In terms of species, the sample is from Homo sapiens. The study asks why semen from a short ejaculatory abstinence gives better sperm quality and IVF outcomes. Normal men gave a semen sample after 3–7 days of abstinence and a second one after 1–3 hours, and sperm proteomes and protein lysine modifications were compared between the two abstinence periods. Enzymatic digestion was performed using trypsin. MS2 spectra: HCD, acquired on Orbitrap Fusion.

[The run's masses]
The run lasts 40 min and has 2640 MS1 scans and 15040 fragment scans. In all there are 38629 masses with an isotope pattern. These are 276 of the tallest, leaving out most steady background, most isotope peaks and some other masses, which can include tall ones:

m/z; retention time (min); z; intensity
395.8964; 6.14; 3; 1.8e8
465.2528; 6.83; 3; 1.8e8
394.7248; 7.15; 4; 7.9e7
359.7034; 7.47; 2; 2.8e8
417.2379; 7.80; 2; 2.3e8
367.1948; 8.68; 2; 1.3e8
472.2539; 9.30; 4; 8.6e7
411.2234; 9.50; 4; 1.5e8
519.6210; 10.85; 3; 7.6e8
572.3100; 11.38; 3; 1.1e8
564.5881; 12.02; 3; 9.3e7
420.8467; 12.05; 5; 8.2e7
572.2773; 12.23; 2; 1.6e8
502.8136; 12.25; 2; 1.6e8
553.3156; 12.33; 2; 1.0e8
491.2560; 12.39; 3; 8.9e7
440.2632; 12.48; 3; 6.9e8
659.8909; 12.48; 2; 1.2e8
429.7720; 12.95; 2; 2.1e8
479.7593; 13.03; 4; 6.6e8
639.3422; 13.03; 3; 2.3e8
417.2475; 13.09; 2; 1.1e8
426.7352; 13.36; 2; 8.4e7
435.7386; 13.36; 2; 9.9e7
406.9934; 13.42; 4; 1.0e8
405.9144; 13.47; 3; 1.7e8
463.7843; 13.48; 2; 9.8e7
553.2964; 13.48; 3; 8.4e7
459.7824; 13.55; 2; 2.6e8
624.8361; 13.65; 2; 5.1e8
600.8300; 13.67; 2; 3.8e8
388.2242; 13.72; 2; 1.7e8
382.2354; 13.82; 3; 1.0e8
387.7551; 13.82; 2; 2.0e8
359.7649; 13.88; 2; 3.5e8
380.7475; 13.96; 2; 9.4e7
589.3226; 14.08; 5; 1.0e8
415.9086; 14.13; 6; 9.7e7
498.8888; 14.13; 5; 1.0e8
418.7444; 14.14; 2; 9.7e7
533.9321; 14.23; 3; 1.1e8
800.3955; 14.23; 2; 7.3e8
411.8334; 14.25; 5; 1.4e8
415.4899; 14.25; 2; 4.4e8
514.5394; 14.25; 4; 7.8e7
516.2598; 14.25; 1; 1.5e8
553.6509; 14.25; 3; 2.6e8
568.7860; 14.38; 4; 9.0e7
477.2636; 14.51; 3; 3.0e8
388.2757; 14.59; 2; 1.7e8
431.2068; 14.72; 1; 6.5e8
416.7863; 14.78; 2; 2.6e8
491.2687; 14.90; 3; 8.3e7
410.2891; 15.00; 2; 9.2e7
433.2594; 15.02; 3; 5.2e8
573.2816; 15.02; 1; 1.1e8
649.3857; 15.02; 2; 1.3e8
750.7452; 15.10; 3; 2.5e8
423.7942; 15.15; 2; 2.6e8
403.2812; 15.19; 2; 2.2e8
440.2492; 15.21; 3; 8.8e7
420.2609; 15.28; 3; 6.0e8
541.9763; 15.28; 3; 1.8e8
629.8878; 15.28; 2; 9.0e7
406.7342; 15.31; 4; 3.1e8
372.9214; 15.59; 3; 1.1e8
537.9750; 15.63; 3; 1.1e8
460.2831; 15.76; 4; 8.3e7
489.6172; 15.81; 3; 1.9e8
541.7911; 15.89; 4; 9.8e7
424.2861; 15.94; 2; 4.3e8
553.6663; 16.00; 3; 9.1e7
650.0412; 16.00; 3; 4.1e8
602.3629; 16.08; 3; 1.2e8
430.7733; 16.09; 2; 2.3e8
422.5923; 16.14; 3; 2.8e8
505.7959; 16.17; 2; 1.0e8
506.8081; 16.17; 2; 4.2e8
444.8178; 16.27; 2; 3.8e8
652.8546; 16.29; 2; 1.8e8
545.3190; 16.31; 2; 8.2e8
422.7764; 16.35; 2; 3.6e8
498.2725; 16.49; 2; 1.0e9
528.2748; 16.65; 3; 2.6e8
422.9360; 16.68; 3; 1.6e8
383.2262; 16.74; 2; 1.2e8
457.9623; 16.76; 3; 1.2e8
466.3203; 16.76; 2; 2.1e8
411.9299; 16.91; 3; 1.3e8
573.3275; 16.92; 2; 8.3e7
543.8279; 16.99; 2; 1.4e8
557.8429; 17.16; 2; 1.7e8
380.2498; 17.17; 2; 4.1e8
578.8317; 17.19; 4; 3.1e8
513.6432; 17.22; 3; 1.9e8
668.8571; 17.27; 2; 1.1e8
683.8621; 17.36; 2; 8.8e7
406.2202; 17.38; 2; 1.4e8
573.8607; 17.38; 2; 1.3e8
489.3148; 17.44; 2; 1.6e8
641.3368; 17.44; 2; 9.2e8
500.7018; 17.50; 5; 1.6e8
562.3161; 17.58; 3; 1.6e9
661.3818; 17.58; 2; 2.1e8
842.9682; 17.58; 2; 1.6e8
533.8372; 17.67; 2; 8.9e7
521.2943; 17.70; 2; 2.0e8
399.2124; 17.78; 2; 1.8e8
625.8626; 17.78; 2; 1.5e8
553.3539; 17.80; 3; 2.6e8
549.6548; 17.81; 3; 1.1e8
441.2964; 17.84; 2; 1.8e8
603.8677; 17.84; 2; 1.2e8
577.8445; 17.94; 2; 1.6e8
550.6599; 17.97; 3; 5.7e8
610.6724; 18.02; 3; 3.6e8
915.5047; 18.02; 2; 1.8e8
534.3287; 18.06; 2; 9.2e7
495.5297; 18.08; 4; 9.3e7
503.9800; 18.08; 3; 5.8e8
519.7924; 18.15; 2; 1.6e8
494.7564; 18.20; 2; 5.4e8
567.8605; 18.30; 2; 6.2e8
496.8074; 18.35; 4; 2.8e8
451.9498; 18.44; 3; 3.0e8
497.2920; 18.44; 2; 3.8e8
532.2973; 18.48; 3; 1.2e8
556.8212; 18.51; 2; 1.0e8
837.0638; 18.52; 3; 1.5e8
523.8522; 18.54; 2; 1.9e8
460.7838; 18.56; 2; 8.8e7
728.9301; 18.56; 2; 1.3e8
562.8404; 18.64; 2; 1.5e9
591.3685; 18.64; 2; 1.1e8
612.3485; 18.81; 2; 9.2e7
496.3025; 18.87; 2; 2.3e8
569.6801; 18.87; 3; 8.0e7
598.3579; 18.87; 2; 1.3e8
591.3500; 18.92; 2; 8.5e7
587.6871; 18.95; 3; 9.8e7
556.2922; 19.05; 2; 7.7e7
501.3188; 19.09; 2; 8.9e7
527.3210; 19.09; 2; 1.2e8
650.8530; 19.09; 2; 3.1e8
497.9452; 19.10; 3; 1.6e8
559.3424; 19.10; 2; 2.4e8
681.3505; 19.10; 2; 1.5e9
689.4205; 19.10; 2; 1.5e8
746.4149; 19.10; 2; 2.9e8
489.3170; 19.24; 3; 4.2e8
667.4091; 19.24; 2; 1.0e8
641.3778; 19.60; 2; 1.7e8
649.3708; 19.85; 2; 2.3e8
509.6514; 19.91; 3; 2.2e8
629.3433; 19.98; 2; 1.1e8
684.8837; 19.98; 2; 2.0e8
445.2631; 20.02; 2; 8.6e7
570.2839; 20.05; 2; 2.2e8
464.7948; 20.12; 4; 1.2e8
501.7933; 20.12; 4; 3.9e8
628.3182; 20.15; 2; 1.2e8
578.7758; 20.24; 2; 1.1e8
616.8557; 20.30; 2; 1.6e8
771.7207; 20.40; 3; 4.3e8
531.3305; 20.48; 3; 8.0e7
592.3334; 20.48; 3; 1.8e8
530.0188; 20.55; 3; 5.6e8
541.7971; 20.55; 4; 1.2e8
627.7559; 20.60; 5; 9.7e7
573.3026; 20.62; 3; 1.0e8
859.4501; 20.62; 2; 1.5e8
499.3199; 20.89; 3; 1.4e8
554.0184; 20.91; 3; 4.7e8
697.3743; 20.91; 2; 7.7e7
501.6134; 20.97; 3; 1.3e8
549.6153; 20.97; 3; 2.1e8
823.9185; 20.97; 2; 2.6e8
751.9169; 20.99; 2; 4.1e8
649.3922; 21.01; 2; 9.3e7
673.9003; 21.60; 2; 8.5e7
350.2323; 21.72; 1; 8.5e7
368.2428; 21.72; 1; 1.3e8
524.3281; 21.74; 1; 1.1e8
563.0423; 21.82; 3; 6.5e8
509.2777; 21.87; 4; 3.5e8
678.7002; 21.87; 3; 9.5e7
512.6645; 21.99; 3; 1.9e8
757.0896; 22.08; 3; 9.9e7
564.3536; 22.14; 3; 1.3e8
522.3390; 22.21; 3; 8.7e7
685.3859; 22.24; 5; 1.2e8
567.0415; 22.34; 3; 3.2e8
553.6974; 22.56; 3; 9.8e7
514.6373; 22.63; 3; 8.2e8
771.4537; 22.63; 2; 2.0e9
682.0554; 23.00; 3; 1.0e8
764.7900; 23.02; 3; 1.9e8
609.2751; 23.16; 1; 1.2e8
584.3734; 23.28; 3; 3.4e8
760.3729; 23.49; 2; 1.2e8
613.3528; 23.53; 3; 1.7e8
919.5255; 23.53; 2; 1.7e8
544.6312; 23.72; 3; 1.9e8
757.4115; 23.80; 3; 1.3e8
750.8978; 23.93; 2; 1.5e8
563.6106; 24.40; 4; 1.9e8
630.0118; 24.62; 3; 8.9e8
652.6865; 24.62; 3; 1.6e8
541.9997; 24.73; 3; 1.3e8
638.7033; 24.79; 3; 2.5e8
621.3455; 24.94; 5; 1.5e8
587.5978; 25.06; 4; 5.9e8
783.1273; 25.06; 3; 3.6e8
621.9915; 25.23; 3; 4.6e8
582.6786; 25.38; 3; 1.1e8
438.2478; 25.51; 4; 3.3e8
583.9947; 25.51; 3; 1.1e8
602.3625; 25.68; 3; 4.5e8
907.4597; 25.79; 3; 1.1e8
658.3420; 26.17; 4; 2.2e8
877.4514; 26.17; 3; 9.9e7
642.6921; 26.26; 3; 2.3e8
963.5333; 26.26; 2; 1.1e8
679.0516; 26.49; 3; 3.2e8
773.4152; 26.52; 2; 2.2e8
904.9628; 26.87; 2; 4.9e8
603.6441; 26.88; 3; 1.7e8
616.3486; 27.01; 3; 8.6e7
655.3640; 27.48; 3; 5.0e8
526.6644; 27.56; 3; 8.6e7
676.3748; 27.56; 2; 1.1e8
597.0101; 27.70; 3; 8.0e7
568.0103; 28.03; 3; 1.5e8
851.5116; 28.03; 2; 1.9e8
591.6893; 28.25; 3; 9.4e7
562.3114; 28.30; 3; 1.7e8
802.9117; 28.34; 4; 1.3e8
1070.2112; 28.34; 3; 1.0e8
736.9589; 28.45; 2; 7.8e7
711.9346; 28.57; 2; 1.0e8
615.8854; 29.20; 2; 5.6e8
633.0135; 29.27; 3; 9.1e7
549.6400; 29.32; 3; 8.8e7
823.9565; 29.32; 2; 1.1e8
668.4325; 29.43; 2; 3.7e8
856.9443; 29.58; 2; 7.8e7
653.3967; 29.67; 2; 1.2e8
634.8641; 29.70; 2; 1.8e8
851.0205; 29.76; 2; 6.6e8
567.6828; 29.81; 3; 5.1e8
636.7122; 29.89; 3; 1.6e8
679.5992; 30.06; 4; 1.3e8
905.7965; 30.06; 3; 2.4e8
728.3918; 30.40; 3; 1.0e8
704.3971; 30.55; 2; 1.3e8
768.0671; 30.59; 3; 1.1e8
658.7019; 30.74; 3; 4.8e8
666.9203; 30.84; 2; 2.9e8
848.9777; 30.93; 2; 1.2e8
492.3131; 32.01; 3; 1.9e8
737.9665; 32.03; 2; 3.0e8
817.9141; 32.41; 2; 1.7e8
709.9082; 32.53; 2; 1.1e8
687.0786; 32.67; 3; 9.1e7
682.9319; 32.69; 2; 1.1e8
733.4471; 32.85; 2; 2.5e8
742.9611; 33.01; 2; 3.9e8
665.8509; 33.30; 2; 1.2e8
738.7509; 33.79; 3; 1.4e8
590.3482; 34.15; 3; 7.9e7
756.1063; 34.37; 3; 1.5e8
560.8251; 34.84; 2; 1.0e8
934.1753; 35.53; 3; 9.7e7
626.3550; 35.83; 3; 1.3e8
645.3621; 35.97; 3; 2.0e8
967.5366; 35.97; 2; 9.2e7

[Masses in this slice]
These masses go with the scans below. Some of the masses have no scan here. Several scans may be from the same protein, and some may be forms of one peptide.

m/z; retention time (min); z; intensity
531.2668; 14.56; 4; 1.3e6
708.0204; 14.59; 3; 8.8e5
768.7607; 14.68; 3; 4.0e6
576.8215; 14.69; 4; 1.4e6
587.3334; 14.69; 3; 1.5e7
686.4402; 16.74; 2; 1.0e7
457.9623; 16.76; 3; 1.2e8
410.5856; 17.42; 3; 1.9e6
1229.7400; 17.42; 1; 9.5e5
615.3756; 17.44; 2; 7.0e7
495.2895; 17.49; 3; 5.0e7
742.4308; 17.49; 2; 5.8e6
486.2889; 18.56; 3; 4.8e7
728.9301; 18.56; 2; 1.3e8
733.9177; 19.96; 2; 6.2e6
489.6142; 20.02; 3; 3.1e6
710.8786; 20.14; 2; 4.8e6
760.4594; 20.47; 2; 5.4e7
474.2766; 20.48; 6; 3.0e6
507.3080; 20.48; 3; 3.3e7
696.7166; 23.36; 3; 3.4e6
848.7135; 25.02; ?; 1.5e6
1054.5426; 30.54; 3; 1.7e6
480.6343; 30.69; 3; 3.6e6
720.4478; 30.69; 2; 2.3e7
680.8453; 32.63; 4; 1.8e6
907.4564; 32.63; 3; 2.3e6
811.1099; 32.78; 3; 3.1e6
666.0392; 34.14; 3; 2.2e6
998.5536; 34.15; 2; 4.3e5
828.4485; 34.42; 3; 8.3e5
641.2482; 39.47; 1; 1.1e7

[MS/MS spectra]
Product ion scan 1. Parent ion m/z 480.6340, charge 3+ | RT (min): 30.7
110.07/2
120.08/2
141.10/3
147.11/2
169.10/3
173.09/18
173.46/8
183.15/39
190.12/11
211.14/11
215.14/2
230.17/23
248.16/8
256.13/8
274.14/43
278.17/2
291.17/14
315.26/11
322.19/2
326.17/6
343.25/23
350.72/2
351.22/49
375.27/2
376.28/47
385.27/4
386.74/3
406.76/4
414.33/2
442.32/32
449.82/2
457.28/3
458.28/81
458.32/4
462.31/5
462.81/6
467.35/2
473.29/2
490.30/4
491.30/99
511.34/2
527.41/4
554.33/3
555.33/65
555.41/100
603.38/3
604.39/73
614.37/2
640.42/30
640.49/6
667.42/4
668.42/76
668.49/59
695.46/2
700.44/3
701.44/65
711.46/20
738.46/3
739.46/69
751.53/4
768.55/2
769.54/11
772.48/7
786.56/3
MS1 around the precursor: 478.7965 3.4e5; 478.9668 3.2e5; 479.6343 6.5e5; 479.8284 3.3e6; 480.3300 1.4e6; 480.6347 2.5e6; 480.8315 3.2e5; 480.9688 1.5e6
Interpreted peaks: 376.28: y1 +K[TMT6plex]; 491.30: y2 +D; 604.39: y3 +L; 701.44: y4 +P; 351.22: y4^2; 772.48: y5 +A; 386.74: y5^2; 343.25: b1 +[TMT6plex]-I; 458.28: b2 +D; 555.33: b3 +P; 668.42: b4 +L; 739.46: b5 +A; 473.29: y2-H2O; 315.26: a1; 640.42: a4; 711.46: a5; 141.10: AP-CO internal; 169.10: AP internal; 183.15: PL-CO internal; 211.14: PL internal; 326.17: DPL internal; 230.17: whole tag
Top candidate: [TMT6plex]-IDPLAPLDK[TMT6plex]
Certainty: very strong
Protein: Alcohol dehydrogenase class-3 (ADH5, P11766)

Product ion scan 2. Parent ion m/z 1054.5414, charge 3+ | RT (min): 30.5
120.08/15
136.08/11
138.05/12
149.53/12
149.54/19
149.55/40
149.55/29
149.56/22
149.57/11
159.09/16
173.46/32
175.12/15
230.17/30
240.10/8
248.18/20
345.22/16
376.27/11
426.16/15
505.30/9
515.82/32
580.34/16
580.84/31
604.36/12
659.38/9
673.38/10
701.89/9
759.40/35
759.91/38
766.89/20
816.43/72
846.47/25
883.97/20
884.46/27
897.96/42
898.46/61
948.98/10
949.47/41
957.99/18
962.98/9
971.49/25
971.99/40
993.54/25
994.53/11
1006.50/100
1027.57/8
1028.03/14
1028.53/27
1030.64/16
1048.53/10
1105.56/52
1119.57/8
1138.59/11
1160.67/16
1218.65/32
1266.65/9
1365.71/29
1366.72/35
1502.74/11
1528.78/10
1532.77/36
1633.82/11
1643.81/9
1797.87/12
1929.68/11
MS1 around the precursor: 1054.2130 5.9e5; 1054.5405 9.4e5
Interpreted peaks: 175.12: y1 +R; 345.22: y3 +AV; 1160.67: y8; 580.84: y8^2; 1532.77: y11 +PC[Carbamidomethyl]D; 766.89: y11^2; 1633.82: y12 +T; 505.30: b3 +[TMT6plex]-AGF; 604.36: b4 +V; 846.47: b7 +GGQ; 993.54: b8 +F; 1266.65: b10 +WS; 1365.71: b11 +V; 1528.78: b12 +Y; 1048.53: p-H2O^3; 120.08: immonium F; 136.08: immonium Y; 159.09: immonium W; 230.17: whole tag; 1366.72: b11 13C
Top candidate: [TMT6plex]-AGFVGGQFWSVYTPC[Carbamidomethyl]DTQNK[TMT6plex]DAVR
Certainty: strong
Protein: Dipeptidase 1 (DPEP1, P16444)

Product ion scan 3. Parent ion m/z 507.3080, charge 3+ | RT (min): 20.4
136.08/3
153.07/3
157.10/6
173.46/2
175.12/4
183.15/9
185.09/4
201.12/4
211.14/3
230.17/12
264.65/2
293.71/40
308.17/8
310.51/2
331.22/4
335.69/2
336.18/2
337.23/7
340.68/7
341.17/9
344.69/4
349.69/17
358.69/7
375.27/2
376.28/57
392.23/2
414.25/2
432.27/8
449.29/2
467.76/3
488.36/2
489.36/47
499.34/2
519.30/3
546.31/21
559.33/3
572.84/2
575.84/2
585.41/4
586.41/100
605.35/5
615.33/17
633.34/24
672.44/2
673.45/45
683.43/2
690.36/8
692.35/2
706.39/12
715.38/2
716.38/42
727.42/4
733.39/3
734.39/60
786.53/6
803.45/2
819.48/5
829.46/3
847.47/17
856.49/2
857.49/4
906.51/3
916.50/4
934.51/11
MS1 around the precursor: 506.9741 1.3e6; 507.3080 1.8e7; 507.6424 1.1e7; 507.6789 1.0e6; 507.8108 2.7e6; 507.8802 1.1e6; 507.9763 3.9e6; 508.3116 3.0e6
Interpreted peaks: 376.28: y1 +K[TMT6plex]; 489.36: y2 +L; 586.41: y3 +P; 293.71: y3^2; 673.45: y4 +S; 337.23: y4^2; 786.53: y5 +L; 331.22: b1 +[TMT6plex]-T; 432.27: b2 +T; 546.31: b3 +N; 633.34: b4 +S; 734.39: b5 +T; 847.47: b6 +L; 934.51: b7 +S; 414.25: b2-H2O; 615.33: b4-H2O; 716.38: b5-H2O; 829.46: b6-H2O; 916.50: b7-H2O; 605.35: a4; 706.39: a5; 819.48: a6; 906.51: a7; 157.10: SP-CO internal; 183.15: PL-CO internal; 185.09: SP internal; 201.12: LS internal; 211.14: PL internal; 230.17: whole tag
Top candidate: [TMT6plex]-TTNSTLSPLK[TMT6plex]
Certainty: very strong
Protein: Tektin-2 (TEKT2, Q9UIF3)

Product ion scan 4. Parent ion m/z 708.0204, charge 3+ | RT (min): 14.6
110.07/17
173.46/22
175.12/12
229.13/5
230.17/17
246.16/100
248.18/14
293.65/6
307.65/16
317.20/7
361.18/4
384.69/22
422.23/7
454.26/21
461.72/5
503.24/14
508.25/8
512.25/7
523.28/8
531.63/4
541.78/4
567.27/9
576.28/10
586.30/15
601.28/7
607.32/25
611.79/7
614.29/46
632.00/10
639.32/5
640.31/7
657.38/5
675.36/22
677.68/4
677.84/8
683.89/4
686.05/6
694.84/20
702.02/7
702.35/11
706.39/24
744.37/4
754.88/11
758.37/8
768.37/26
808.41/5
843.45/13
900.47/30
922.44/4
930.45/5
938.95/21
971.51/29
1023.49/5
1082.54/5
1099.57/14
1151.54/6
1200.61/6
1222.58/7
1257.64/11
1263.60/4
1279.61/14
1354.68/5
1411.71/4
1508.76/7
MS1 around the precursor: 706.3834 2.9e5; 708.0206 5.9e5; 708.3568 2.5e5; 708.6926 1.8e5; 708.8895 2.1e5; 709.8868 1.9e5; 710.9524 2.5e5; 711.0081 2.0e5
Interpreted peaks: 175.12: y1 +R; 246.16: y2 +A; 361.18: y3 +D; 508.25: y4 +F; 607.32: y5 +V; 706.39: y6 +V; 843.45: y7 +H; 422.23: y7^2; 900.47: y8 +G; 971.51: y9 +A; 1099.57: y10 +Q; 1200.61: y11 +T; 1257.64: y12 +G; 1354.68: y13 +P; 677.84: y13^2; 1411.71: y14 +G; 1508.76: y15 +P; 754.88: y15^2; 317.20: b1 +[TMT6plex]-S; 454.26: b2 +H; 614.29: b3 +C[Carbamidomethyl]; 307.65: b3^2; 768.37: b5 +PG; 384.69: b5^2; 922.44: b7 +PG; 461.72: b7^2; 1023.49: b8 +T; 512.25: b8^2; 1151.54: b9 +Q; 576.28: b9^2; 1222.58: b10 +A; 611.79: b10^2; 1279.61: b11 +G; 640.31: b11^2; 758.37: b13^2 +HV; 938.95: b16^2 +VFD; 229.13: y2-NH3; 1082.54: y10-NH3; 541.78: y10-NH3^2; 503.24: b8-H2O^2; 567.27: b9-H2O^2; 586.30: a3; 702.02: p-H2O^3; 702.35: p-NH3^3; 110.07: immonium H; 230.17: whole tag
Top candidate: [TMT6plex]-SHC[Carbamidomethyl]PGPGTQAGHVVFDAR
Certainty: very strong
Protein: Uncharacterized protein SPEM3 (SPEM3, A0A1B0GUW6)

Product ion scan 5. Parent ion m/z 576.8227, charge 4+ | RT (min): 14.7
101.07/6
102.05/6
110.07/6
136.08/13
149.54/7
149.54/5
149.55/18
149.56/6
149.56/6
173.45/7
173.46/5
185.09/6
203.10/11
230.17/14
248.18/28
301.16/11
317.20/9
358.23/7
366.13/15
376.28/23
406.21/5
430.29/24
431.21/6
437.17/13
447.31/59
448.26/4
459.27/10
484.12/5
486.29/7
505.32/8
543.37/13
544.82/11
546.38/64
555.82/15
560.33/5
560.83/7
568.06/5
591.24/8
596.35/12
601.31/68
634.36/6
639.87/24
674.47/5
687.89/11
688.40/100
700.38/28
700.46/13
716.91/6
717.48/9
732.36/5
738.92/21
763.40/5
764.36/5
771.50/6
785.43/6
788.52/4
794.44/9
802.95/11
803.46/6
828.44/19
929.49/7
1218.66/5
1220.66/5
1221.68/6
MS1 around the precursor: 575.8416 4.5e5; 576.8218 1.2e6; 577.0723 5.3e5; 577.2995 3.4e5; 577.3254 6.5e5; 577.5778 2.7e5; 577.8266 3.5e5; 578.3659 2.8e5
Interpreted peaks: 376.28: y1 +K[TMT6plex]; 505.32: y2 +E; 634.36: y3 +E; 763.40: y4 +E; 560.83: y5^2 +K[TMT6plex]; 596.35: y6^2 +A; 639.87: y7^2 +S; 688.40: y8^2 +P; 459.27: y8^3; 738.92: y9^2 +T; 802.95: y10^2 +Q; 358.23: b1 +[TMT6plex]-Q; 486.29: b2 +Q; 601.31: b3 +D; 700.38: b4 +V; 828.44: b5 +Q; 929.49: b6 +T; 794.44: y10-NH3^2; 185.09: PS internal; 101.07: immonium Q; 102.05: immonium E; 230.17: whole tag
Top candidate: [TMT6plex]-QQDVQTPSAK[TMT6plex]EEEK[TMT6plex]
Certainty: very strong
Protein: Disintegrin and metalloproteinase domain-containing protein 29 (ADAM29, Q9UKF5)

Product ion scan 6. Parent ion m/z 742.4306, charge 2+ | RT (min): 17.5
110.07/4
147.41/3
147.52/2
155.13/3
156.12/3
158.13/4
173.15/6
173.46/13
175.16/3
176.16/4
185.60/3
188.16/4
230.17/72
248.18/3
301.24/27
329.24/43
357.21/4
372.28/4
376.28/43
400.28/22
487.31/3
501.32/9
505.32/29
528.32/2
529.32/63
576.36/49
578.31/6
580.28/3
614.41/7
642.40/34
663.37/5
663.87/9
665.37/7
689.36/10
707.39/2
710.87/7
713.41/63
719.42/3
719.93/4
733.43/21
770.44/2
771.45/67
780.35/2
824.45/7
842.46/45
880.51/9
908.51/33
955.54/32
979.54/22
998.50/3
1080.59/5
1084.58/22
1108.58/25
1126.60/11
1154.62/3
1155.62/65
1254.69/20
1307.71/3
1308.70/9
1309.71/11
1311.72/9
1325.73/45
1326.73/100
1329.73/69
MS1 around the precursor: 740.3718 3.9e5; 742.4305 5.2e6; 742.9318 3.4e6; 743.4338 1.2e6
Interpreted peaks: 376.28: y1 +K[TMT6plex]; 505.32: y2 +E; 576.36: y3 +A; 713.41: y4 +H; 357.21: y4^2; 842.46: y5 +E; 955.54: y6 +I; 1084.58: y7 +E; 1155.62: y8 +A; 578.31: y8^2; 329.24: b1 +[TMT6plex]-V; 400.28: b2 +A; 529.32: b3 +E; 642.40: b4 +I; 771.45: b5 +E; 908.51: b6 +H; 979.54: b7 +A; 1108.58: b8 +E; 487.31: y2-H2O; 824.45: y5-H2O; 301.24: a1; 372.28: a2; 501.32: a3; 614.41: a4; 880.51: a6; 1080.59: a8; 733.43: p-H2O^2; 110.07: immonium H; 230.17: whole tag
Top candidate: [TMT6plex]-VAEIEHAEK[TMT6plex]
Certainty: very strong
Protein: T-complex protein 1 subunit beta (CCT2, P78371)

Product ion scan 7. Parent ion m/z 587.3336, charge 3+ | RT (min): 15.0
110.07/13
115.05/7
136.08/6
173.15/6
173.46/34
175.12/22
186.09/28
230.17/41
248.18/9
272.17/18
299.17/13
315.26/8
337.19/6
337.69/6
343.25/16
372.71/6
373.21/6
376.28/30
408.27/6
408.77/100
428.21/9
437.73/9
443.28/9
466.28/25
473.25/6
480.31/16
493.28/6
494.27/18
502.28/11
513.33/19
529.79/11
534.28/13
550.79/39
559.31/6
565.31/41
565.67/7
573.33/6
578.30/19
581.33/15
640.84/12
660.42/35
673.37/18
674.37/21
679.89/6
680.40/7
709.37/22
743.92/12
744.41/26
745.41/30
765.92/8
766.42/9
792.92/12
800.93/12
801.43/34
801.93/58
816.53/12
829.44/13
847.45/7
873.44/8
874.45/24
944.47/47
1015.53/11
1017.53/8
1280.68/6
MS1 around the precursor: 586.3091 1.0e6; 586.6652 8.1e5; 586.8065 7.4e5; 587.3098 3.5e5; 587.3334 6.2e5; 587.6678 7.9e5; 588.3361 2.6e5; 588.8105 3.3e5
Interpreted peaks: 376.28: y1 +K[TMT6plex]; 513.33: y2 +H; 673.37: y3 +C[Carbamidomethyl]; 337.19: y3^2; 744.41: y4 +A; 372.71: y4^2; 873.44: y5 +E; 581.33: p-H2O^3; 110.07: immonium H; 230.17: whole tag
Top candidate: [TMT6plex]-VM[Oxidation]RAALEAC[Carbamidomethyl]HK[TMT6plex]
Certainty: very weak
Protein: Alcohol dehydrogenase class-3 (ADH5, P11766), if the peptide is right

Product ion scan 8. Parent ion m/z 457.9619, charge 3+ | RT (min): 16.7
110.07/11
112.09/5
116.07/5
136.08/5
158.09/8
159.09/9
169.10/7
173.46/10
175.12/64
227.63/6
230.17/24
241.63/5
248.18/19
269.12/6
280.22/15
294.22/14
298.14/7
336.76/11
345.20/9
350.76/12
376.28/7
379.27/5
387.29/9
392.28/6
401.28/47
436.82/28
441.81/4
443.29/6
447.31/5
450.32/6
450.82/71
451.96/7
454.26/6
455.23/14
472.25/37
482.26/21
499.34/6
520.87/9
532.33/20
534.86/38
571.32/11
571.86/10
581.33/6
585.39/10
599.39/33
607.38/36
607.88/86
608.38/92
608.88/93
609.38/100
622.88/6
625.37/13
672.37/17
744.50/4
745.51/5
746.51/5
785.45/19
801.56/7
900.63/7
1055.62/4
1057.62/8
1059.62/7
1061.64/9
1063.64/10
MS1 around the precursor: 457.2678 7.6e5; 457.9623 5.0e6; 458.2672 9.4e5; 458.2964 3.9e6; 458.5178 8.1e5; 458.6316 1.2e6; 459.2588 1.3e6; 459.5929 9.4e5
Interpreted peaks: 175.12: y1 +R; 472.25: y4 +PAE; 571.32: y5 +V; 672.37: y6 +T; 785.45: y7 +L; 294.22: b1^2 +[TMT6plex]-K[TMT6plex]; 350.76: b2^2 +L; 801.56: b3 +T; 401.28: b3^2; 900.63: b4 +V; 450.82: b4^2; 499.34: b5^2 +P; 534.86: b6^2 +A; 599.39: b7^2 +E; 158.09: y1-NH3; 455.23: y4-NH3; 392.28: b3-H2O^2; 441.81: b4-H2O^2; 451.96: p-H2O^3; 298.14: PAE internal; 112.09: immonium R-NH3; 230.17: whole tag
Top candidate: [TMT6plex]-K[TMT6plex]LTVPAER
Certainty: very strong
Protein: Tektin-2 (TEKT2, Q9UIF3)

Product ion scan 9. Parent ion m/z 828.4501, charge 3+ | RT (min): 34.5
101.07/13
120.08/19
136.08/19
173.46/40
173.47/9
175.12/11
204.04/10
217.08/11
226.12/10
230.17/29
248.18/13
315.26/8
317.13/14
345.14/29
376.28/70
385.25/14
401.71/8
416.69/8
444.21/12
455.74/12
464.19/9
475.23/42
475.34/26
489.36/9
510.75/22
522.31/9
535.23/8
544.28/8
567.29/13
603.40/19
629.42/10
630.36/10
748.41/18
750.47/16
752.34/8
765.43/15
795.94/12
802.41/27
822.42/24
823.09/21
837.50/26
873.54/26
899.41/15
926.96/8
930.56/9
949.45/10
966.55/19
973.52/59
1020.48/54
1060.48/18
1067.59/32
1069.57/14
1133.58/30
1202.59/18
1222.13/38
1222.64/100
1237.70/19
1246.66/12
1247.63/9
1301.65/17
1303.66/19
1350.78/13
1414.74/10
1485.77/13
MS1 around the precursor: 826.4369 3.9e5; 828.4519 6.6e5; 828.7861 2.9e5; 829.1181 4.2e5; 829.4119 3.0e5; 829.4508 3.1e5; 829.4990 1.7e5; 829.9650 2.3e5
Interpreted peaks: 376.28: y1 +K[TMT6plex]; 475.34: y2 +V; 603.40: y3 +Q; 750.47: y4 +F; 837.50: y5 +S; 966.55: y6 +E; 1067.59: y7 +T; 1237.70: y9 +GI; 1350.78: y10 +L; 630.36: b4; 802.41: b6 +GD; 949.45: b7 +M[Oxidation]; 1020.48: b8 +A; 1133.58: b9 +I; 1246.66: b10 +L; 1303.66: b11 +G; 1069.57: b9-CH4SO; 101.07: immonium Q; 120.08: immonium F; 230.17: whole tag
Top candidate: [TMT6plex]-EGTIGDM[Oxidation]AILGITESFQVK[TMT6plex]
Certainty: strong
Protein: T-complex protein 1 subunit beta (CCT2, P78371)

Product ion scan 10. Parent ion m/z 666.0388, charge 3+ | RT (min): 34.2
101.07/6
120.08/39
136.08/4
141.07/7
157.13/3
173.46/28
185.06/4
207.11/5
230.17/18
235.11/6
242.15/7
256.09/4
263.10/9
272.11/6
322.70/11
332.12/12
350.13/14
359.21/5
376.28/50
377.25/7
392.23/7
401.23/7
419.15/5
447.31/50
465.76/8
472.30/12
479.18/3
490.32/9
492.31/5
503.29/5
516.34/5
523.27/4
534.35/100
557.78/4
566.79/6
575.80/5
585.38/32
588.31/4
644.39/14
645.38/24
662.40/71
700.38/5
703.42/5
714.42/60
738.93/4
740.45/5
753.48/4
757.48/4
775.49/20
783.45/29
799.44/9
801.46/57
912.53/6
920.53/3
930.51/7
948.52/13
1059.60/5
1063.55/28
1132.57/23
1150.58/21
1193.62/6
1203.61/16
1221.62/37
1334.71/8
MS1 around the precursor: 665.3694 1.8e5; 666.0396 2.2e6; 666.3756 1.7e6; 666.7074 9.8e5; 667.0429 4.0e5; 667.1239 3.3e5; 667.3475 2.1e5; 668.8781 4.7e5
Interpreted peaks: 376.28: y1 +K[TMT6plex]; 447.31: y2 +A; 534.35: y3 +S; 662.40: y4 +Q; 775.49: y5 +L; 359.21: b1 +[TMT6plex]-E; 472.30: b2 +L; 585.38: b3 +L; 714.42: b4 +E; 801.46: b5 +S; 948.52: b6 +F; 1063.55: b7 +D; 1150.58: b8 +S; 1221.62: b9 +A; 1334.71: b10 +L; 516.34: y3-H2O; 644.39: y4-H2O; 645.38: y4-NH3; 322.70: y4-H2O^2; 757.48: y5-H2O; 783.45: b5-H2O; 930.51: b6-H2O; 1132.57: b8-H2O; 1203.61: b9-H2O; 920.53: a6; 1193.62: a9; 207.11: SF-CO internal; 235.11: SF internal; 242.15: LQ internal; 263.10: FD internal; 332.12: SFD-H2O internal; 350.13: SFD internal; 479.18: ESFD internal; 101.07: immonium Q; 120.08: immonium F; 230.17: whole tag
Top candidate: [TMT6plex]-ELLESFDSALQSAK[TMT6plex]
Certainty: very strong
Protein: RanBP2-like and GRIP domain-containing protein 3 (RGPD3, A6NKT7) (or a close relative)

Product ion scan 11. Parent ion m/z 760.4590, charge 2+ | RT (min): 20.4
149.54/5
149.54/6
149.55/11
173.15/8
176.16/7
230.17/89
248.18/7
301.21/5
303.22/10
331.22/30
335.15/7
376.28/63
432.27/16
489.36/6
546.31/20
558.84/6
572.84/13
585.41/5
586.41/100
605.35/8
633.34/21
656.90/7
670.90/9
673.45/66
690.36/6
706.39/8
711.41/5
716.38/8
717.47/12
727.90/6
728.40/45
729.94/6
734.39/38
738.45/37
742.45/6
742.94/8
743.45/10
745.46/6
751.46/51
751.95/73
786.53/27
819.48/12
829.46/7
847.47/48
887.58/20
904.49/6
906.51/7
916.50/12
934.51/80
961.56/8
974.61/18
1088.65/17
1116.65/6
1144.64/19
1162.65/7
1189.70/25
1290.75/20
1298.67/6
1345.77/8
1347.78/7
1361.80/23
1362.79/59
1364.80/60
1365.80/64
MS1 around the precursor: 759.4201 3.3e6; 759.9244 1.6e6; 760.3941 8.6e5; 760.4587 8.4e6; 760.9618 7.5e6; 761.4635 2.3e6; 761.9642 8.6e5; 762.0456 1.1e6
Same neutral mass as scan 3, at another charge and at about the same time. Shared peaks include scan 3's b5, b6, b7, y1, y2, y3, y4 and y5.
Interpreted peaks: 376.28: y1 +K[TMT6plex]; 489.36: y2 +L; 586.41: y3 +P; 673.45: y4 +S; 786.53: y5 +L; 887.58: y6 +T; 974.61: y7 +S; 1088.65: y8 +N; 1189.70: y9 +T; 331.22: b1 +[TMT6plex]-T; 432.27: b2 +T; 546.31: b3 +N; 633.34: b4 +S; 734.39: b5 +T; 847.47: b6 +L; 934.51: b7 +S; 1144.64: b9 +PL; 716.38: b5-H2O; 829.46: b6-H2O; 916.50: b7-H2O; 303.22: a1; 605.35: a4; 706.39: a5; 819.48: a6; 906.51: a7; 1116.65: a9; 751.46: p-H2O^2; 230.17: whole tag; 751.95: p-H2O^2 13C
Top candidate: [TMT6plex]-TTNSTLSPLK[TMT6plex]
Certainty: very strong
Protein: Tektin-2 (TEKT2, Q9UIF3)

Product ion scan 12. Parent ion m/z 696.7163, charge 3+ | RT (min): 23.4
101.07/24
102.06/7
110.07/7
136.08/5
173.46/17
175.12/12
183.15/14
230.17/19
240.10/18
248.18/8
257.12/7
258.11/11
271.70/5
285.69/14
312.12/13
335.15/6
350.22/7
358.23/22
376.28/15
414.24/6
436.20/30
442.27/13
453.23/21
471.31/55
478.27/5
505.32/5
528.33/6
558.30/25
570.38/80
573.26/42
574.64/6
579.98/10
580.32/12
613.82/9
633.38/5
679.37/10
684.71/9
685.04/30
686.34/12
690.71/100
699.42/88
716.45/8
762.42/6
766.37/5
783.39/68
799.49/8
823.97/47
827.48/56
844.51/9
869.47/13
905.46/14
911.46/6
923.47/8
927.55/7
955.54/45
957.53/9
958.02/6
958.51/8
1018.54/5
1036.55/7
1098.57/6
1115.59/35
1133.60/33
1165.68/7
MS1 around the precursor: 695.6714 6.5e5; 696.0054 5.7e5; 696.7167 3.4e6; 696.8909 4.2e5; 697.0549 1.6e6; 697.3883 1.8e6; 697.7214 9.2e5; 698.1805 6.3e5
Interpreted peaks: none made
Top candidate: none found

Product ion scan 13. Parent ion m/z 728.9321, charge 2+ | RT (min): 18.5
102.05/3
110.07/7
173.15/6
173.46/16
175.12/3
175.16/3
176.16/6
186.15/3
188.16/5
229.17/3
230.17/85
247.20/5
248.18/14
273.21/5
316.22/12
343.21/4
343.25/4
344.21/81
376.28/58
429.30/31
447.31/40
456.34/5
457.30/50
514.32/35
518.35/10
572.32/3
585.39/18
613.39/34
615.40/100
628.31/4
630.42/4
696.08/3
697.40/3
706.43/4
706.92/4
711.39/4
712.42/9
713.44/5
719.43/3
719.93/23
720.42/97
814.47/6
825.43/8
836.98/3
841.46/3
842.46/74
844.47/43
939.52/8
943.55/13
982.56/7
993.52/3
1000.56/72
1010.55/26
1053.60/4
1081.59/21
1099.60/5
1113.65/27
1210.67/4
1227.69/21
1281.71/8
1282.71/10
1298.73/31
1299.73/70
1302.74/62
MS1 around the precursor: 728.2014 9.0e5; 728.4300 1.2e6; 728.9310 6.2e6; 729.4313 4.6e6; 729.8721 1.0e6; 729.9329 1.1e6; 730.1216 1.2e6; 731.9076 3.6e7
Interpreted peaks: 376.28: y1 +K[TMT6plex]; 447.31: y2 +A; 518.35: y3 +A; 615.40: y4 +P; 844.47: y6 +DN; 943.55: y7 +V; 1000.56: y8 +G; 1113.65: y9 +I; 344.21: b1 +[TMT6plex]-N; 457.30: b2 +I; 514.32: b3 +G; 613.39: b4 +V; 842.46: b6 +DN; 939.52: b7 +P; 1010.55: b8 +A; 1081.59: b9 +A; 712.42: y5-NH3; 982.56: y8-H2O; 711.39: b5-NH3; 825.43: b6-NH3; 993.52: b8-NH3; 316.22: a1; 429.30: a2; 585.39: a4; 814.47: a6; 719.93: p-H2O^2; 720.42: p-NH3^2; 230.17: whole tag
Top candidate: [TMT6plex]-NIGVDNPAAK[TMT6plex]
Certainty: very strong
Protein: T-complex protein 1 subunit beta (CCT2, P78371)

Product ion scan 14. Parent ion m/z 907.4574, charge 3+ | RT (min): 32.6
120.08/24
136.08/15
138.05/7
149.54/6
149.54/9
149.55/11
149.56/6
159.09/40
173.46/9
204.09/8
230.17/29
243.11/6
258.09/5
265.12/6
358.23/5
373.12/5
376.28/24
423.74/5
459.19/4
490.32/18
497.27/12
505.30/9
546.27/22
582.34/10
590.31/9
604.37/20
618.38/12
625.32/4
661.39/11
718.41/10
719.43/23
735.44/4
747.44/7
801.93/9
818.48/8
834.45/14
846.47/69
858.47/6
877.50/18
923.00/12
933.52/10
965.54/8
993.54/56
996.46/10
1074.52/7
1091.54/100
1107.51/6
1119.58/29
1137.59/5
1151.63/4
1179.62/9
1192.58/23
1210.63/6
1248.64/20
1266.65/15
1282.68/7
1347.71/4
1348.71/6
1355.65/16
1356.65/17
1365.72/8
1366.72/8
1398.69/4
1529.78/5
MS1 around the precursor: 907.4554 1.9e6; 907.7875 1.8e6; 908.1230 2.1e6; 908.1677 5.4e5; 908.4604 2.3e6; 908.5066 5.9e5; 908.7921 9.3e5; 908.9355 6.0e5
Compared with scan 2, the neutral mass is about 441.25 Da lighter. The peaks in common include scan 2's b3, b4, b7, b8, b10 and b11. Shifted by that mass, divided by the ion's charge: that scan's y8 to 719.43 (y4 here), y11 to 1091.54 (y7 here), y11^2 to 546.27 (y7^2 here), y12 to 1192.58 (y8 here).
Interpreted peaks: 376.28: y1 +K[TMT6plex]; 490.32: y2 +N; 618.38: y3 +Q; 719.43: y4 +T; 834.45: y5 +D; 1091.54: y7 +PC[Carbamidomethyl]; 546.27: y7^2; 1192.58: y8 +T; 1355.65: y9 +Y; 358.23: b2 +[TMT6plex]-AG; 505.30: b3 +F; 604.37: b4 +V; 661.39: b5 +G; 718.41: b6 +G; 846.47: b7 +Q; 993.54: b8 +F; 1179.62: b9 +W; 1266.65: b10 +S; 1365.72: b11 +V; 1074.52: y7-NH3; 1248.64: b10-H2O; 1347.71: b11-H2O; 818.48: a7; 965.54: a8; 1151.63: a9; 243.11: QN internal; 258.09: PC[Carbamidomethyl] internal; 265.12: YT internal; 373.12: PC[Carbamidomethyl]D internal; 459.19: DTQN internal; 120.08: immonium F; 136.08: immonium Y; 159.09: immonium W; 230.17: whole tag; 1348.71: b11-H2O 13C; 1356.65: y9 13C; 1366.72: b11 13C
Top candidate: [TMT6plex]-AGFVGGQFWSVYTPC[Carbamidomethyl]DTQNK[TMT6plex]
Certainty: very strong
Protein: Dipeptidase 1 (DPEP1, P16444)

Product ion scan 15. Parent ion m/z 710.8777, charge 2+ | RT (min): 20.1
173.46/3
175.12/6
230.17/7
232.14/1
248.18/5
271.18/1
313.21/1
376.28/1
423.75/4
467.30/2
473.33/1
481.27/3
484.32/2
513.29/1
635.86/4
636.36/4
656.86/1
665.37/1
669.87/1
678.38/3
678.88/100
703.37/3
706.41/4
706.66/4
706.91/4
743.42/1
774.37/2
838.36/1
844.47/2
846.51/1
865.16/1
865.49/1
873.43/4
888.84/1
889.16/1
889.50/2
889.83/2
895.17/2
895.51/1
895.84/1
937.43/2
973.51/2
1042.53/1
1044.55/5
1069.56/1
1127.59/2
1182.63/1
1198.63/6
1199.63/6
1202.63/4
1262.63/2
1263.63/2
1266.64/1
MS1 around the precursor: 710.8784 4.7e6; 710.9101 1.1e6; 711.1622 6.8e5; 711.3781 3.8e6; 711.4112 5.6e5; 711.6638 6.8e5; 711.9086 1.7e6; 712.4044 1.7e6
Interpreted peaks: 175.12: y1 +R; 484.32: y4 +PVL; 743.42: y6 +C[Carbamidomethyl]V; 844.47: y7 +T; 973.51: y8 +E; 1044.55: y9 +A; 838.36: b5; 937.43: b6 +V; 271.18: y2-NH3; 467.30: y4-NH3; 513.29: b3-CH4SO; 774.37: b5-CH4SO; 873.43: b6-CH4SO; 1069.56: b8-CH4SO; 1182.63: b9-CH4SO; 678.88: p-CH4SO^2; 230.17: whole tag
Top candidate: [TMT6plex]-M[Oxidation]AETC[Carbamidomethyl]VPVLR
Certainty: strong
Protein: Uromodulin (UMOD, P07911)

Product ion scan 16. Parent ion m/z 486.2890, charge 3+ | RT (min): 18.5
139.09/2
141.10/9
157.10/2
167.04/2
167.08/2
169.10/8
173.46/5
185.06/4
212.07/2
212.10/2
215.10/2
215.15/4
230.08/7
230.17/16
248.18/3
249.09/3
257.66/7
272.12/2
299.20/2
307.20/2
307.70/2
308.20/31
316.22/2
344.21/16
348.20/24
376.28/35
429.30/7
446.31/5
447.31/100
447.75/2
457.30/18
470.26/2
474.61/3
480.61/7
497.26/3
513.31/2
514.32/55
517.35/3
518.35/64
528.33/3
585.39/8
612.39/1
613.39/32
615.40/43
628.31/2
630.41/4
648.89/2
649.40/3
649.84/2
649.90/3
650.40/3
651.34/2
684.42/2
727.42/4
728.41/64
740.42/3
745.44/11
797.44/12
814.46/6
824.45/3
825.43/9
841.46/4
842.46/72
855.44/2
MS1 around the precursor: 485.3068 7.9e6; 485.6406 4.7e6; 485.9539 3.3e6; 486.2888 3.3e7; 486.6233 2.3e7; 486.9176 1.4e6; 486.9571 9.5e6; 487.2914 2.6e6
The same neutral mass as scan 13, in a different charge state and at about the same time. Shared peaks include that scan's b2, b3, b4, b6, y1, y2, y3 and y4.
Interpreted peaks: 376.28: y1 +K[TMT6plex]; 447.31: y2 +A; 518.35: y3 +A; 615.40: y4 +P; 308.20: y4^2; 344.21: b1 +[TMT6plex]-N; 457.30: b2 +I; 514.32: b3 +G; 613.39: b4 +V; 728.41: b5 +D; 842.46: b6 +N; 824.45: b6-H2O; 825.43: b6-NH3; 316.22: a1; 429.30: a2; 585.39: a4; 814.46: a6; 480.61: p-NH3^3; 141.10: PA-CO internal; 157.10: GV internal; 169.10: PA internal; 212.10: NP internal; 215.10: VD internal; 230.08: DN internal; 272.12: GVD internal; 230.17: whole tag
Top candidate: [TMT6plex]-NIGVDNPAAK[TMT6plex]
Certainty: very strong
Protein: T-complex protein 1 subunit beta (CCT2, P78371)

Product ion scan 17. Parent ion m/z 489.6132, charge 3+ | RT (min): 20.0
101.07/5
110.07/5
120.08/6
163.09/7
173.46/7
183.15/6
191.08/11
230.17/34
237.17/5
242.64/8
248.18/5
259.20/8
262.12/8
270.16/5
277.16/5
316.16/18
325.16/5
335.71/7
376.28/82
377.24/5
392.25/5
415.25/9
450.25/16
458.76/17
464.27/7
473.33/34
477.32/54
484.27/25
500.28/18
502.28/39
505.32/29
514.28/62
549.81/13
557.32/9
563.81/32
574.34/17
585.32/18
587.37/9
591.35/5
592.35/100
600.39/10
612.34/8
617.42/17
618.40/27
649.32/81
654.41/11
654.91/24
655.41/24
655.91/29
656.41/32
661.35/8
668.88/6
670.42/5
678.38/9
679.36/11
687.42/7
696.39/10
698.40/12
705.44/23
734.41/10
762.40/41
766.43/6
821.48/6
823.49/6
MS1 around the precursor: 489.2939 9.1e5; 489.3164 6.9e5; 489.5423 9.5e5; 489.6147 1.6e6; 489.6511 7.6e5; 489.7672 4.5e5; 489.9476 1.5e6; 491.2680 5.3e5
Interpreted peaks: 376.28: y1 +K[TMT6plex]; 477.32: y2 +T; 592.35: y3 +D; 705.44: y4 +L; 415.25: b2 +[TMT6plex]-AN; 502.28: b3 +S; 649.32: b4 +M[Oxidation]; 762.40: b5 +L; 574.34: y3-H2O; 687.42: y4-H2O; 484.27: b3-H2O; 585.32: b4-CH4SO; 698.40: b5-CH4SO; 734.41: a5; 230.17: whole tag
Top candidate: [TMT6plex]-ANSM[Oxidation]LLDTK[TMT6plex]
Certainty: very strong
Protein: Tektin-2 (TEKT2, Q9UIF3)

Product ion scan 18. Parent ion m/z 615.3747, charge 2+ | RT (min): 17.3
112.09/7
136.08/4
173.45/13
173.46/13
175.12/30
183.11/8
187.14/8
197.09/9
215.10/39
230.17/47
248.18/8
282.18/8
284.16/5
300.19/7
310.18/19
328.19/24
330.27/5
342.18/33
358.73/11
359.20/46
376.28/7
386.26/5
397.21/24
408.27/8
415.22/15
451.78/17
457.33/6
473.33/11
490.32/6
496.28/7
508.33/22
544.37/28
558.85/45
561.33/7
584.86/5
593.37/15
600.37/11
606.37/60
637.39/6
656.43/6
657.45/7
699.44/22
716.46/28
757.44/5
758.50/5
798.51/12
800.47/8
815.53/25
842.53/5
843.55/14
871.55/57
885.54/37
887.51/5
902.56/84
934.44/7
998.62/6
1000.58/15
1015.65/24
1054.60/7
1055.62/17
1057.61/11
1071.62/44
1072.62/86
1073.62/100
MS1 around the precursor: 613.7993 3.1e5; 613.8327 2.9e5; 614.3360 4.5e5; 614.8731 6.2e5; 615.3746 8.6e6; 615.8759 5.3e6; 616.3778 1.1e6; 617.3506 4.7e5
Interpreted peaks: 175.12: y1 +R; 359.20: y3 +PS; 716.46: y4 +K[TMT6plex]; 358.73: y4^2; 815.53: y5 +V; 408.27: y5^2; 902.56: y6 +S; 451.78: y6^2; 1015.65: y7 +L; 508.33: y7^2; 558.85: y8^2 +T; 215.10: b2 +[Acetyl]-AT; 328.19: b3 +L; 415.22: b4 +S; 871.55: b6 +VK[TMT6plex]; 1055.62: b8 +PS; 342.18: y3-NH3; 699.44: y4-NH3; 798.51: y5-NH3; 885.54: y6-NH3; 998.62: y7-NH3; 197.09: b2-H2O; 310.18: b3-H2O; 397.21: b4-H2O; 496.28: b5-H2O; 300.19: a3; 843.55: a6; 606.37: p-H2O^2; 457.33: VK[TMT6plex] internal; 544.37: SVK[TMT6plex] internal; 657.45: LSVK[TMT6plex] internal; 112.09: immonium R-NH3; 230.17: whole tag
Top candidate: [Acetyl]-ATLSVK[TMT6plex]PSR
Certainty: very strong
Protein: Tektin-2 (TEKT2, Q9UIF3)

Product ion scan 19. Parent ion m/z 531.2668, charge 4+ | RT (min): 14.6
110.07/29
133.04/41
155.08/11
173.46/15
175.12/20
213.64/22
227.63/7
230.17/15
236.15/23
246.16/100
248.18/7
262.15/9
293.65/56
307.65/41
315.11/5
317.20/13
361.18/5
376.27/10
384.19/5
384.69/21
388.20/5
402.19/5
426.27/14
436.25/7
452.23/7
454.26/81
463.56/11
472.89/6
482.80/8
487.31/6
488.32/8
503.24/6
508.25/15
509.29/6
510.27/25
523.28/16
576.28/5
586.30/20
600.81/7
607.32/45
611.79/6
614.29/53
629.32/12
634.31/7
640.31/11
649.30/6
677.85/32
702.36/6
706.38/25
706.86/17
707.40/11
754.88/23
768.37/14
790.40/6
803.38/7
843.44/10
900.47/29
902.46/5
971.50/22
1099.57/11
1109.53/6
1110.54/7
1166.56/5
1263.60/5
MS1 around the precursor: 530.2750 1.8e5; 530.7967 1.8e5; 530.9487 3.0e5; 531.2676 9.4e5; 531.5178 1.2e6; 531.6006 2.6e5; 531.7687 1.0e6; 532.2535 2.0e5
Same neutral mass as scan 4, at another charge and at about the same time. Recurring here: scan 4's y5, y6, y7, y8, y9, y10, y13^2 and y15^2.
Interpreted peaks: 175.12: y1 +R; 246.16: y2 +A; 361.18: y3 +D; 508.25: y4 +F; 607.32: y5 +V; 706.38: y6 +V; 843.44: y7 +H; 900.47: y8 +G; 971.50: y9 +A; 1099.57: y10 +Q; 600.81: y11^2 +T; 629.32: y12^2 +G; 677.85: y13^2 +P; 452.23: y13^3; 754.88: y15^2 +PG; 317.20: b1 +[TMT6plex]-S; 454.26: b2 +H; 227.63: b2^2; 614.29: b3 +C[Carbamidomethyl]; 307.65: b3^2; 768.37: b5 +PG; 384.69: b5^2; 576.28: b9^2; 611.79: b10^2 +A; 640.31: b11^2 +G; 472.89: b12^3 +H; 436.25: b2-H2O; 503.24: b8-H2O^2; 426.27: a2; 586.30: a3; 155.08: PG internal; 315.11: C[Carbamidomethyl]PG internal; 384.19: PGTQ internal; 110.07: immonium H; 133.04: immonium C(cam); 230.17: whole tag
Top candidate: [TMT6plex]-SHC[Carbamidomethyl]PGPGTQAGHVVFDAR
Certainty: very strong
Protein: Uncharacterized protein SPEM3 (SPEM3, A0A1B0GUW6)

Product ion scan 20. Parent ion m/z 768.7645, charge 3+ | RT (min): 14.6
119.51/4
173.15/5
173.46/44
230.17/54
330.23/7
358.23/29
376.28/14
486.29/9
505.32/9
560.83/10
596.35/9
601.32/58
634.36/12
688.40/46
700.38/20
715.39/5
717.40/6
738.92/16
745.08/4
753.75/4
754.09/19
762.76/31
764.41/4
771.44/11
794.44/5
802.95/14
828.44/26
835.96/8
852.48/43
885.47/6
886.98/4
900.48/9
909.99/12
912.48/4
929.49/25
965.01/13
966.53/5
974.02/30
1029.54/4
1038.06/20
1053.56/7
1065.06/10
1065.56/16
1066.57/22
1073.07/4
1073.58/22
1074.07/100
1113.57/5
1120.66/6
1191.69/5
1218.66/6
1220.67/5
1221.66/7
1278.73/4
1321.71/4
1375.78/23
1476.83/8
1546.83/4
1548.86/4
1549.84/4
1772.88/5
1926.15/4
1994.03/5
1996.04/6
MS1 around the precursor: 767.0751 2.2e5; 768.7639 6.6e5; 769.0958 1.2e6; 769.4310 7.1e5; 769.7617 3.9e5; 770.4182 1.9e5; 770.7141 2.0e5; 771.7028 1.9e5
The same neutral mass as scan 5, at another charge and at about the same time. Shared peaks include scan 5's y1, y2, y3, y5^2, y6^2, y8^2, y9^2 and y10^2.
Interpreted peaks: 376.28: y1 +K[TMT6plex]; 505.32: y2 +E; 634.36: y3 +E; 1120.66: y5 +K[TMT6plex]E; 560.83: y5^2; 1191.69: y6 +A; 596.35: y6^2; 1278.73: y7 +S; 1375.78: y8 +P; 688.40: y8^2; 1476.83: y9 +T; 738.92: y9^2; 802.95: y10^2 +Q; 852.48: y11^2 +V; 909.99: y12^2 +D; 974.02: y13^2 +Q; 358.23: b1 +[TMT6plex]-Q; 486.29: b2 +Q; 601.32: b3 +D; 700.38: b4 +V; 828.44: b5 +Q; 929.49: b6 +T; 1113.57: b8 +PS; 771.44: b10^2 +AK[TMT6plex]; 835.96: b11^2 +E; 900.48: b12^2 +E; 965.01: b13^2 +E; 794.44: y10-NH3^2; 330.23: a1; 762.76: p-H2O^3; 230.17: whole tag
Top candidate: [TMT6plex]-QQDVQTPSAK[TMT6plex]EEEK[TMT6plex]
Certainty: strong
Protein: Disintegrin and metalloproteinase domain-containing protein 29 (ADAM29, Q9UKF5)

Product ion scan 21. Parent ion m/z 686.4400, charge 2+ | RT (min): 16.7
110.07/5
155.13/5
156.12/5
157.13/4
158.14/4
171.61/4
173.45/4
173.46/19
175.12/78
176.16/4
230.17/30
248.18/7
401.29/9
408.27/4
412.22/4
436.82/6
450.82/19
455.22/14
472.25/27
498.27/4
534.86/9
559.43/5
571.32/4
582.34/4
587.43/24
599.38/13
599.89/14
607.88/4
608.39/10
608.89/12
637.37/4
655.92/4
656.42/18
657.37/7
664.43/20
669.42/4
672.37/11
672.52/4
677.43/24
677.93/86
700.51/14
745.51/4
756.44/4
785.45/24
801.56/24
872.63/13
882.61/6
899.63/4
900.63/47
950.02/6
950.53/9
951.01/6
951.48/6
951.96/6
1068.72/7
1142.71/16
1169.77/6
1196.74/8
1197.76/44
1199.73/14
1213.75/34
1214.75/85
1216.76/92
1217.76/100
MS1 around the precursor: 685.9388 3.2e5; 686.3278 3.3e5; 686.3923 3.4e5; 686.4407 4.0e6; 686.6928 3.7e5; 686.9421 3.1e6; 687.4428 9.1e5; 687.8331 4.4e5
The same neutral mass as scan 8, at another charge and at about the same time. The peaks in common include scan 8's b4^2, b6^2, b7^2, y1, y4, y5, y6 and y7.
Interpreted peaks: 175.12: y1 +R; 472.25: y4 +PAE; 571.32: y5 +V; 672.37: y6 +T; 785.45: y7 +L; 587.43: b1 +[TMT6plex]-K[TMT6plex]; 700.51: b2 +L; 801.56: b3 +T; 900.63: b4 +V; 450.82: b4^2; 1068.72: b6 +PA; 534.86: b6^2; 1197.76: b7 +E; 599.38: b7^2; 455.22: y4-NH3; 882.61: b4-H2O; 559.43: a1; 672.52: a2; 872.63: a4; 1169.77: a7; 677.43: p-H2O^2; 677.93: p-NH3^2; 230.17: whole tag; 599.89: b7^2 13C
Top candidate: [TMT6plex]-K[TMT6plex]LTVPAER
Certainty: very strong
Protein: Tektin-2 (TEKT2, Q9UIF3)

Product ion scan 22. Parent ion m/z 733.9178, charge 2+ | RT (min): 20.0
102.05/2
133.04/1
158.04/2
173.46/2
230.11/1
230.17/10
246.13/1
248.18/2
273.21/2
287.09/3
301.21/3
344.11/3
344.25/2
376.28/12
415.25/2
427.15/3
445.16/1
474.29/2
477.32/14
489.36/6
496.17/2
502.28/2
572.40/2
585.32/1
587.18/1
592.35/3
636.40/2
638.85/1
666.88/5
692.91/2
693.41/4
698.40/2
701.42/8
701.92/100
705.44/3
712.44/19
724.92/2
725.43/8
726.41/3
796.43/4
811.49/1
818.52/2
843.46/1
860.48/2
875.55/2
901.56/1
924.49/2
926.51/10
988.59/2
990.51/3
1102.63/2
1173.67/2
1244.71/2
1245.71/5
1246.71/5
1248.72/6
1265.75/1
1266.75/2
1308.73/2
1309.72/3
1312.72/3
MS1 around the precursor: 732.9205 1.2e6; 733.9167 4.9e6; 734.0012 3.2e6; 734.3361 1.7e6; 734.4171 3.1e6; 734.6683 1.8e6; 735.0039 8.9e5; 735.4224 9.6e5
Same neutral mass as scan 17, in a different charge state and at about the same time. Shared peaks include scan 17's b2, b3, y1, y2, y3 and y4.
Interpreted peaks: 376.28: y1 +K[TMT6plex]; 477.32: y2 +T; 592.35: y3 +D; 705.44: y4 +L; 818.52: y5 +L; 301.21: b1 +[TMT6plex]-A; 415.25: b2 +N; 502.28: b3 +S; 990.51: b7; 901.56: y6-CH4SO; 988.59: y7-CH4SO; 1102.63: y8-CH4SO; 585.32: b4-CH4SO; 698.40: b5-CH4SO; 811.49: b6-CH4SO; 926.51: b7-CH4SO; 273.21: a1; 474.29: a3; 701.92: p-CH4SO^2; 724.92: p-H2O^2; 230.17: whole tag
Top candidate: [TMT6plex]-ANSM[Oxidation]LLDTK[TMT6plex]
Certainty: very strong
Protein: Tektin-2 (TEKT2, Q9UIF3)

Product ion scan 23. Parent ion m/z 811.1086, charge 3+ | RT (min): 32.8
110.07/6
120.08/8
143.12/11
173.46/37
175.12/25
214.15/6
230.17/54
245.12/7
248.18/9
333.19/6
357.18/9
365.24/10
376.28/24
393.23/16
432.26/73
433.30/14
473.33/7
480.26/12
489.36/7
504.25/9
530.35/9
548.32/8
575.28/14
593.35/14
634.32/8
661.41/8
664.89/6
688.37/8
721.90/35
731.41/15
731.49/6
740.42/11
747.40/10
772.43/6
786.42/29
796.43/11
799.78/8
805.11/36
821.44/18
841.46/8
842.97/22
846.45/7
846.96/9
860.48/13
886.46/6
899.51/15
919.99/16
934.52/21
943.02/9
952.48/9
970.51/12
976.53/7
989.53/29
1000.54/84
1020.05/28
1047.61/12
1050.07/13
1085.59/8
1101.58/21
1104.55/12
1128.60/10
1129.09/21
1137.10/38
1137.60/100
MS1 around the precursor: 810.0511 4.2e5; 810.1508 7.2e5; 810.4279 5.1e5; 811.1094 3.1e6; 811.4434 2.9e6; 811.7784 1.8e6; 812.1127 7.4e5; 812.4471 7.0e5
Interpreted peaks: 175.12: y1 +R; 333.19: y3 +AS; 432.26: y4 +V; 634.32: y6 +SD; 747.40: y7 +L; 860.48: y8 +I; 989.53: y9 +E; 1104.55: y10 +D; 731.41: y11^2 +K[TMT6plex]; 846.45: y13^2 +TE; 919.99: y14^2 +F; 976.53: y15^2 +I; 1020.05: y16^2 +S; 393.23: b1 +[TMT6plex]-Y; 480.26: b2 +S; 593.35: b3 +I; 740.42: b4 +F; 841.46: b5 +T; 970.51: b6 +E; 721.90: b8^2 +K[TMT6plex]D; 786.42: b9^2 +E; 842.97: b10^2 +I; 899.51: b11^2 +L; 943.02: b12^2 +S; 1000.54: b13^2 +D; 1050.07: b14^2 +V; 1085.59: b15^2 +A; 245.12: y2-NH3; 365.24: a1; 805.11: p-H2O^3; 120.08: immonium F; 230.17: whole tag; 846.96: y13^2 13C
Top candidate: [TMT6plex]-YSIFTEK[TMT6plex]DEILSDVASR
Certainty: very strong
Protein: Cysteine protease ATG4B (ATG4B, Q9Y4P1)

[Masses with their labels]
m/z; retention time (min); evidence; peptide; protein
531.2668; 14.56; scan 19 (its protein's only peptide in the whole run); [TMT6plex]-SHC[Carbamidomethyl]PGPGTQAGHVVFDAR; SPEM3 (rests on one peptide)
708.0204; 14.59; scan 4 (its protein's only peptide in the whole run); [TMT6plex]-SHC[Carbamidomethyl]PGPGTQAGHVVFDAR; SPEM3 (rests on one peptide)
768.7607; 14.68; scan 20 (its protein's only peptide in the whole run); [TMT6plex]-QQDVQTPSAK[TMT6plex]EEEK[TMT6plex]; ADAM29 (rests on one peptide)
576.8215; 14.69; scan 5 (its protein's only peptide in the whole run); [TMT6plex]-QQDVQTPSAK[TMT6plex]EEEK[TMT6plex]; ADAM29 (rests on one peptide)
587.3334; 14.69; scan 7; [TMT6plex]-VM[Oxidation]RAALEAC[Carbamidomethyl]HK[TMT6plex] (only a guess); ADH5, if the peptide is right
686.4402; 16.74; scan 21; [TMT6plex]-K[TMT6plex]LTVPAER; TEKT2
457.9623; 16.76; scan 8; [TMT6plex]-K[TMT6plex]LTVPAER; TEKT2
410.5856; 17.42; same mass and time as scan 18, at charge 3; [Acetyl]-ATLSVK[TMT6plex]PSR; TEKT2
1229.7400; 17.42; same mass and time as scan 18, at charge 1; [Acetyl]-ATLSVK[TMT6plex]PSR; TEKT2
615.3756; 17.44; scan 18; [Acetyl]-ATLSVK[TMT6plex]PSR; TEKT2
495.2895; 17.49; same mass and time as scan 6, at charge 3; [TMT6plex]-VAEIEHAEK[TMT6plex]; CCT2
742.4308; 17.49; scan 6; [TMT6plex]-VAEIEHAEK[TMT6plex]; CCT2
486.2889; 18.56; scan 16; [TMT6plex]-NIGVDNPAAK[TMT6plex]; CCT2
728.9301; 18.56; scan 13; [TMT6plex]-NIGVDNPAAK[TMT6plex]; CCT2
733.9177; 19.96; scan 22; [TMT6plex]-ANSM[Oxidation]LLDTK[TMT6plex]; TEKT2
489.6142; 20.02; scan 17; [TMT6plex]-ANSM[Oxidation]LLDTK[TMT6plex]; TEKT2
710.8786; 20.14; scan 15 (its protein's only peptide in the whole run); [TMT6plex]-M[Oxidation]AETC[Carbamidomethyl]VPVLR; UMOD (rests on one peptide)
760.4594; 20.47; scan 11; [TMT6plex]-TTNSTLSPLK[TMT6plex]; TEKT2
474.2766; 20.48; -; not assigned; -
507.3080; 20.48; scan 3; [TMT6plex]-TTNSTLSPLK[TMT6plex]; TEKT2
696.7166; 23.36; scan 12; not assigned; -
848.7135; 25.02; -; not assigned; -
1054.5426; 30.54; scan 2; [TMT6plex]-AGFVGGQFWSVYTPC[Carbamidomethyl]DTQNK[TMT6plex]DAVR; DPEP1
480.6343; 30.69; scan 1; [TMT6plex]-IDPLAPLDK[TMT6plex]; ADH5
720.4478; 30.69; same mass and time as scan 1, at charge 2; [TMT6plex]-IDPLAPLDK[TMT6plex]; ADH5
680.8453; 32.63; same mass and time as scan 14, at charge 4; [TMT6plex]-AGFVGGQFWSVYTPC[Carbamidomethyl]DTQNK[TMT6plex]; DPEP1
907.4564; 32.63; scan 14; [TMT6plex]-AGFVGGQFWSVYTPC[Carbamidomethyl]DTQNK[TMT6plex]; DPEP1
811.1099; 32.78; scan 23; [TMT6plex]-YSIFTEK[TMT6plex]DEILSDVASR; ATG4B
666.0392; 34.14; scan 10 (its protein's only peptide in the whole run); [TMT6plex]-ELLESFDSALQSAK[TMT6plex]; RGPD3 (or a close relative) (rests on one peptide)
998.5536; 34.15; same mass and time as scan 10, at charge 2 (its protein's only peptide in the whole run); [TMT6plex]-ELLESFDSALQSAK[TMT6plex]; RGPD3 (or a close relative) (rests on one peptide)
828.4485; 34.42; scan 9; [TMT6plex]-EGTIGDM[Oxidation]AILGITESFQVK[TMT6plex]; CCT2
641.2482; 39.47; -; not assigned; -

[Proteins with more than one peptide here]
- Scans 2 and 14: 2 peptides of Dipeptidase 1 (DPEP1, P16444). These scans cover residues 73-96 of its 411 residues.
- Scans 3, 8, 11, 17, 18, 21 and 22: 4 peptides of Tektin-2 (TEKT2, Q9UIF3). These scans cover residues 2-10, 381-389, 396-403 and 414-423 of its 430 residues.
- Scans 6, 9, 13 and 16: 3 peptides of T-complex protein 1 subunit beta (CCT2, P78371). These scans cover residues 73-82, 264-272 and 482-500 of its 535 residues.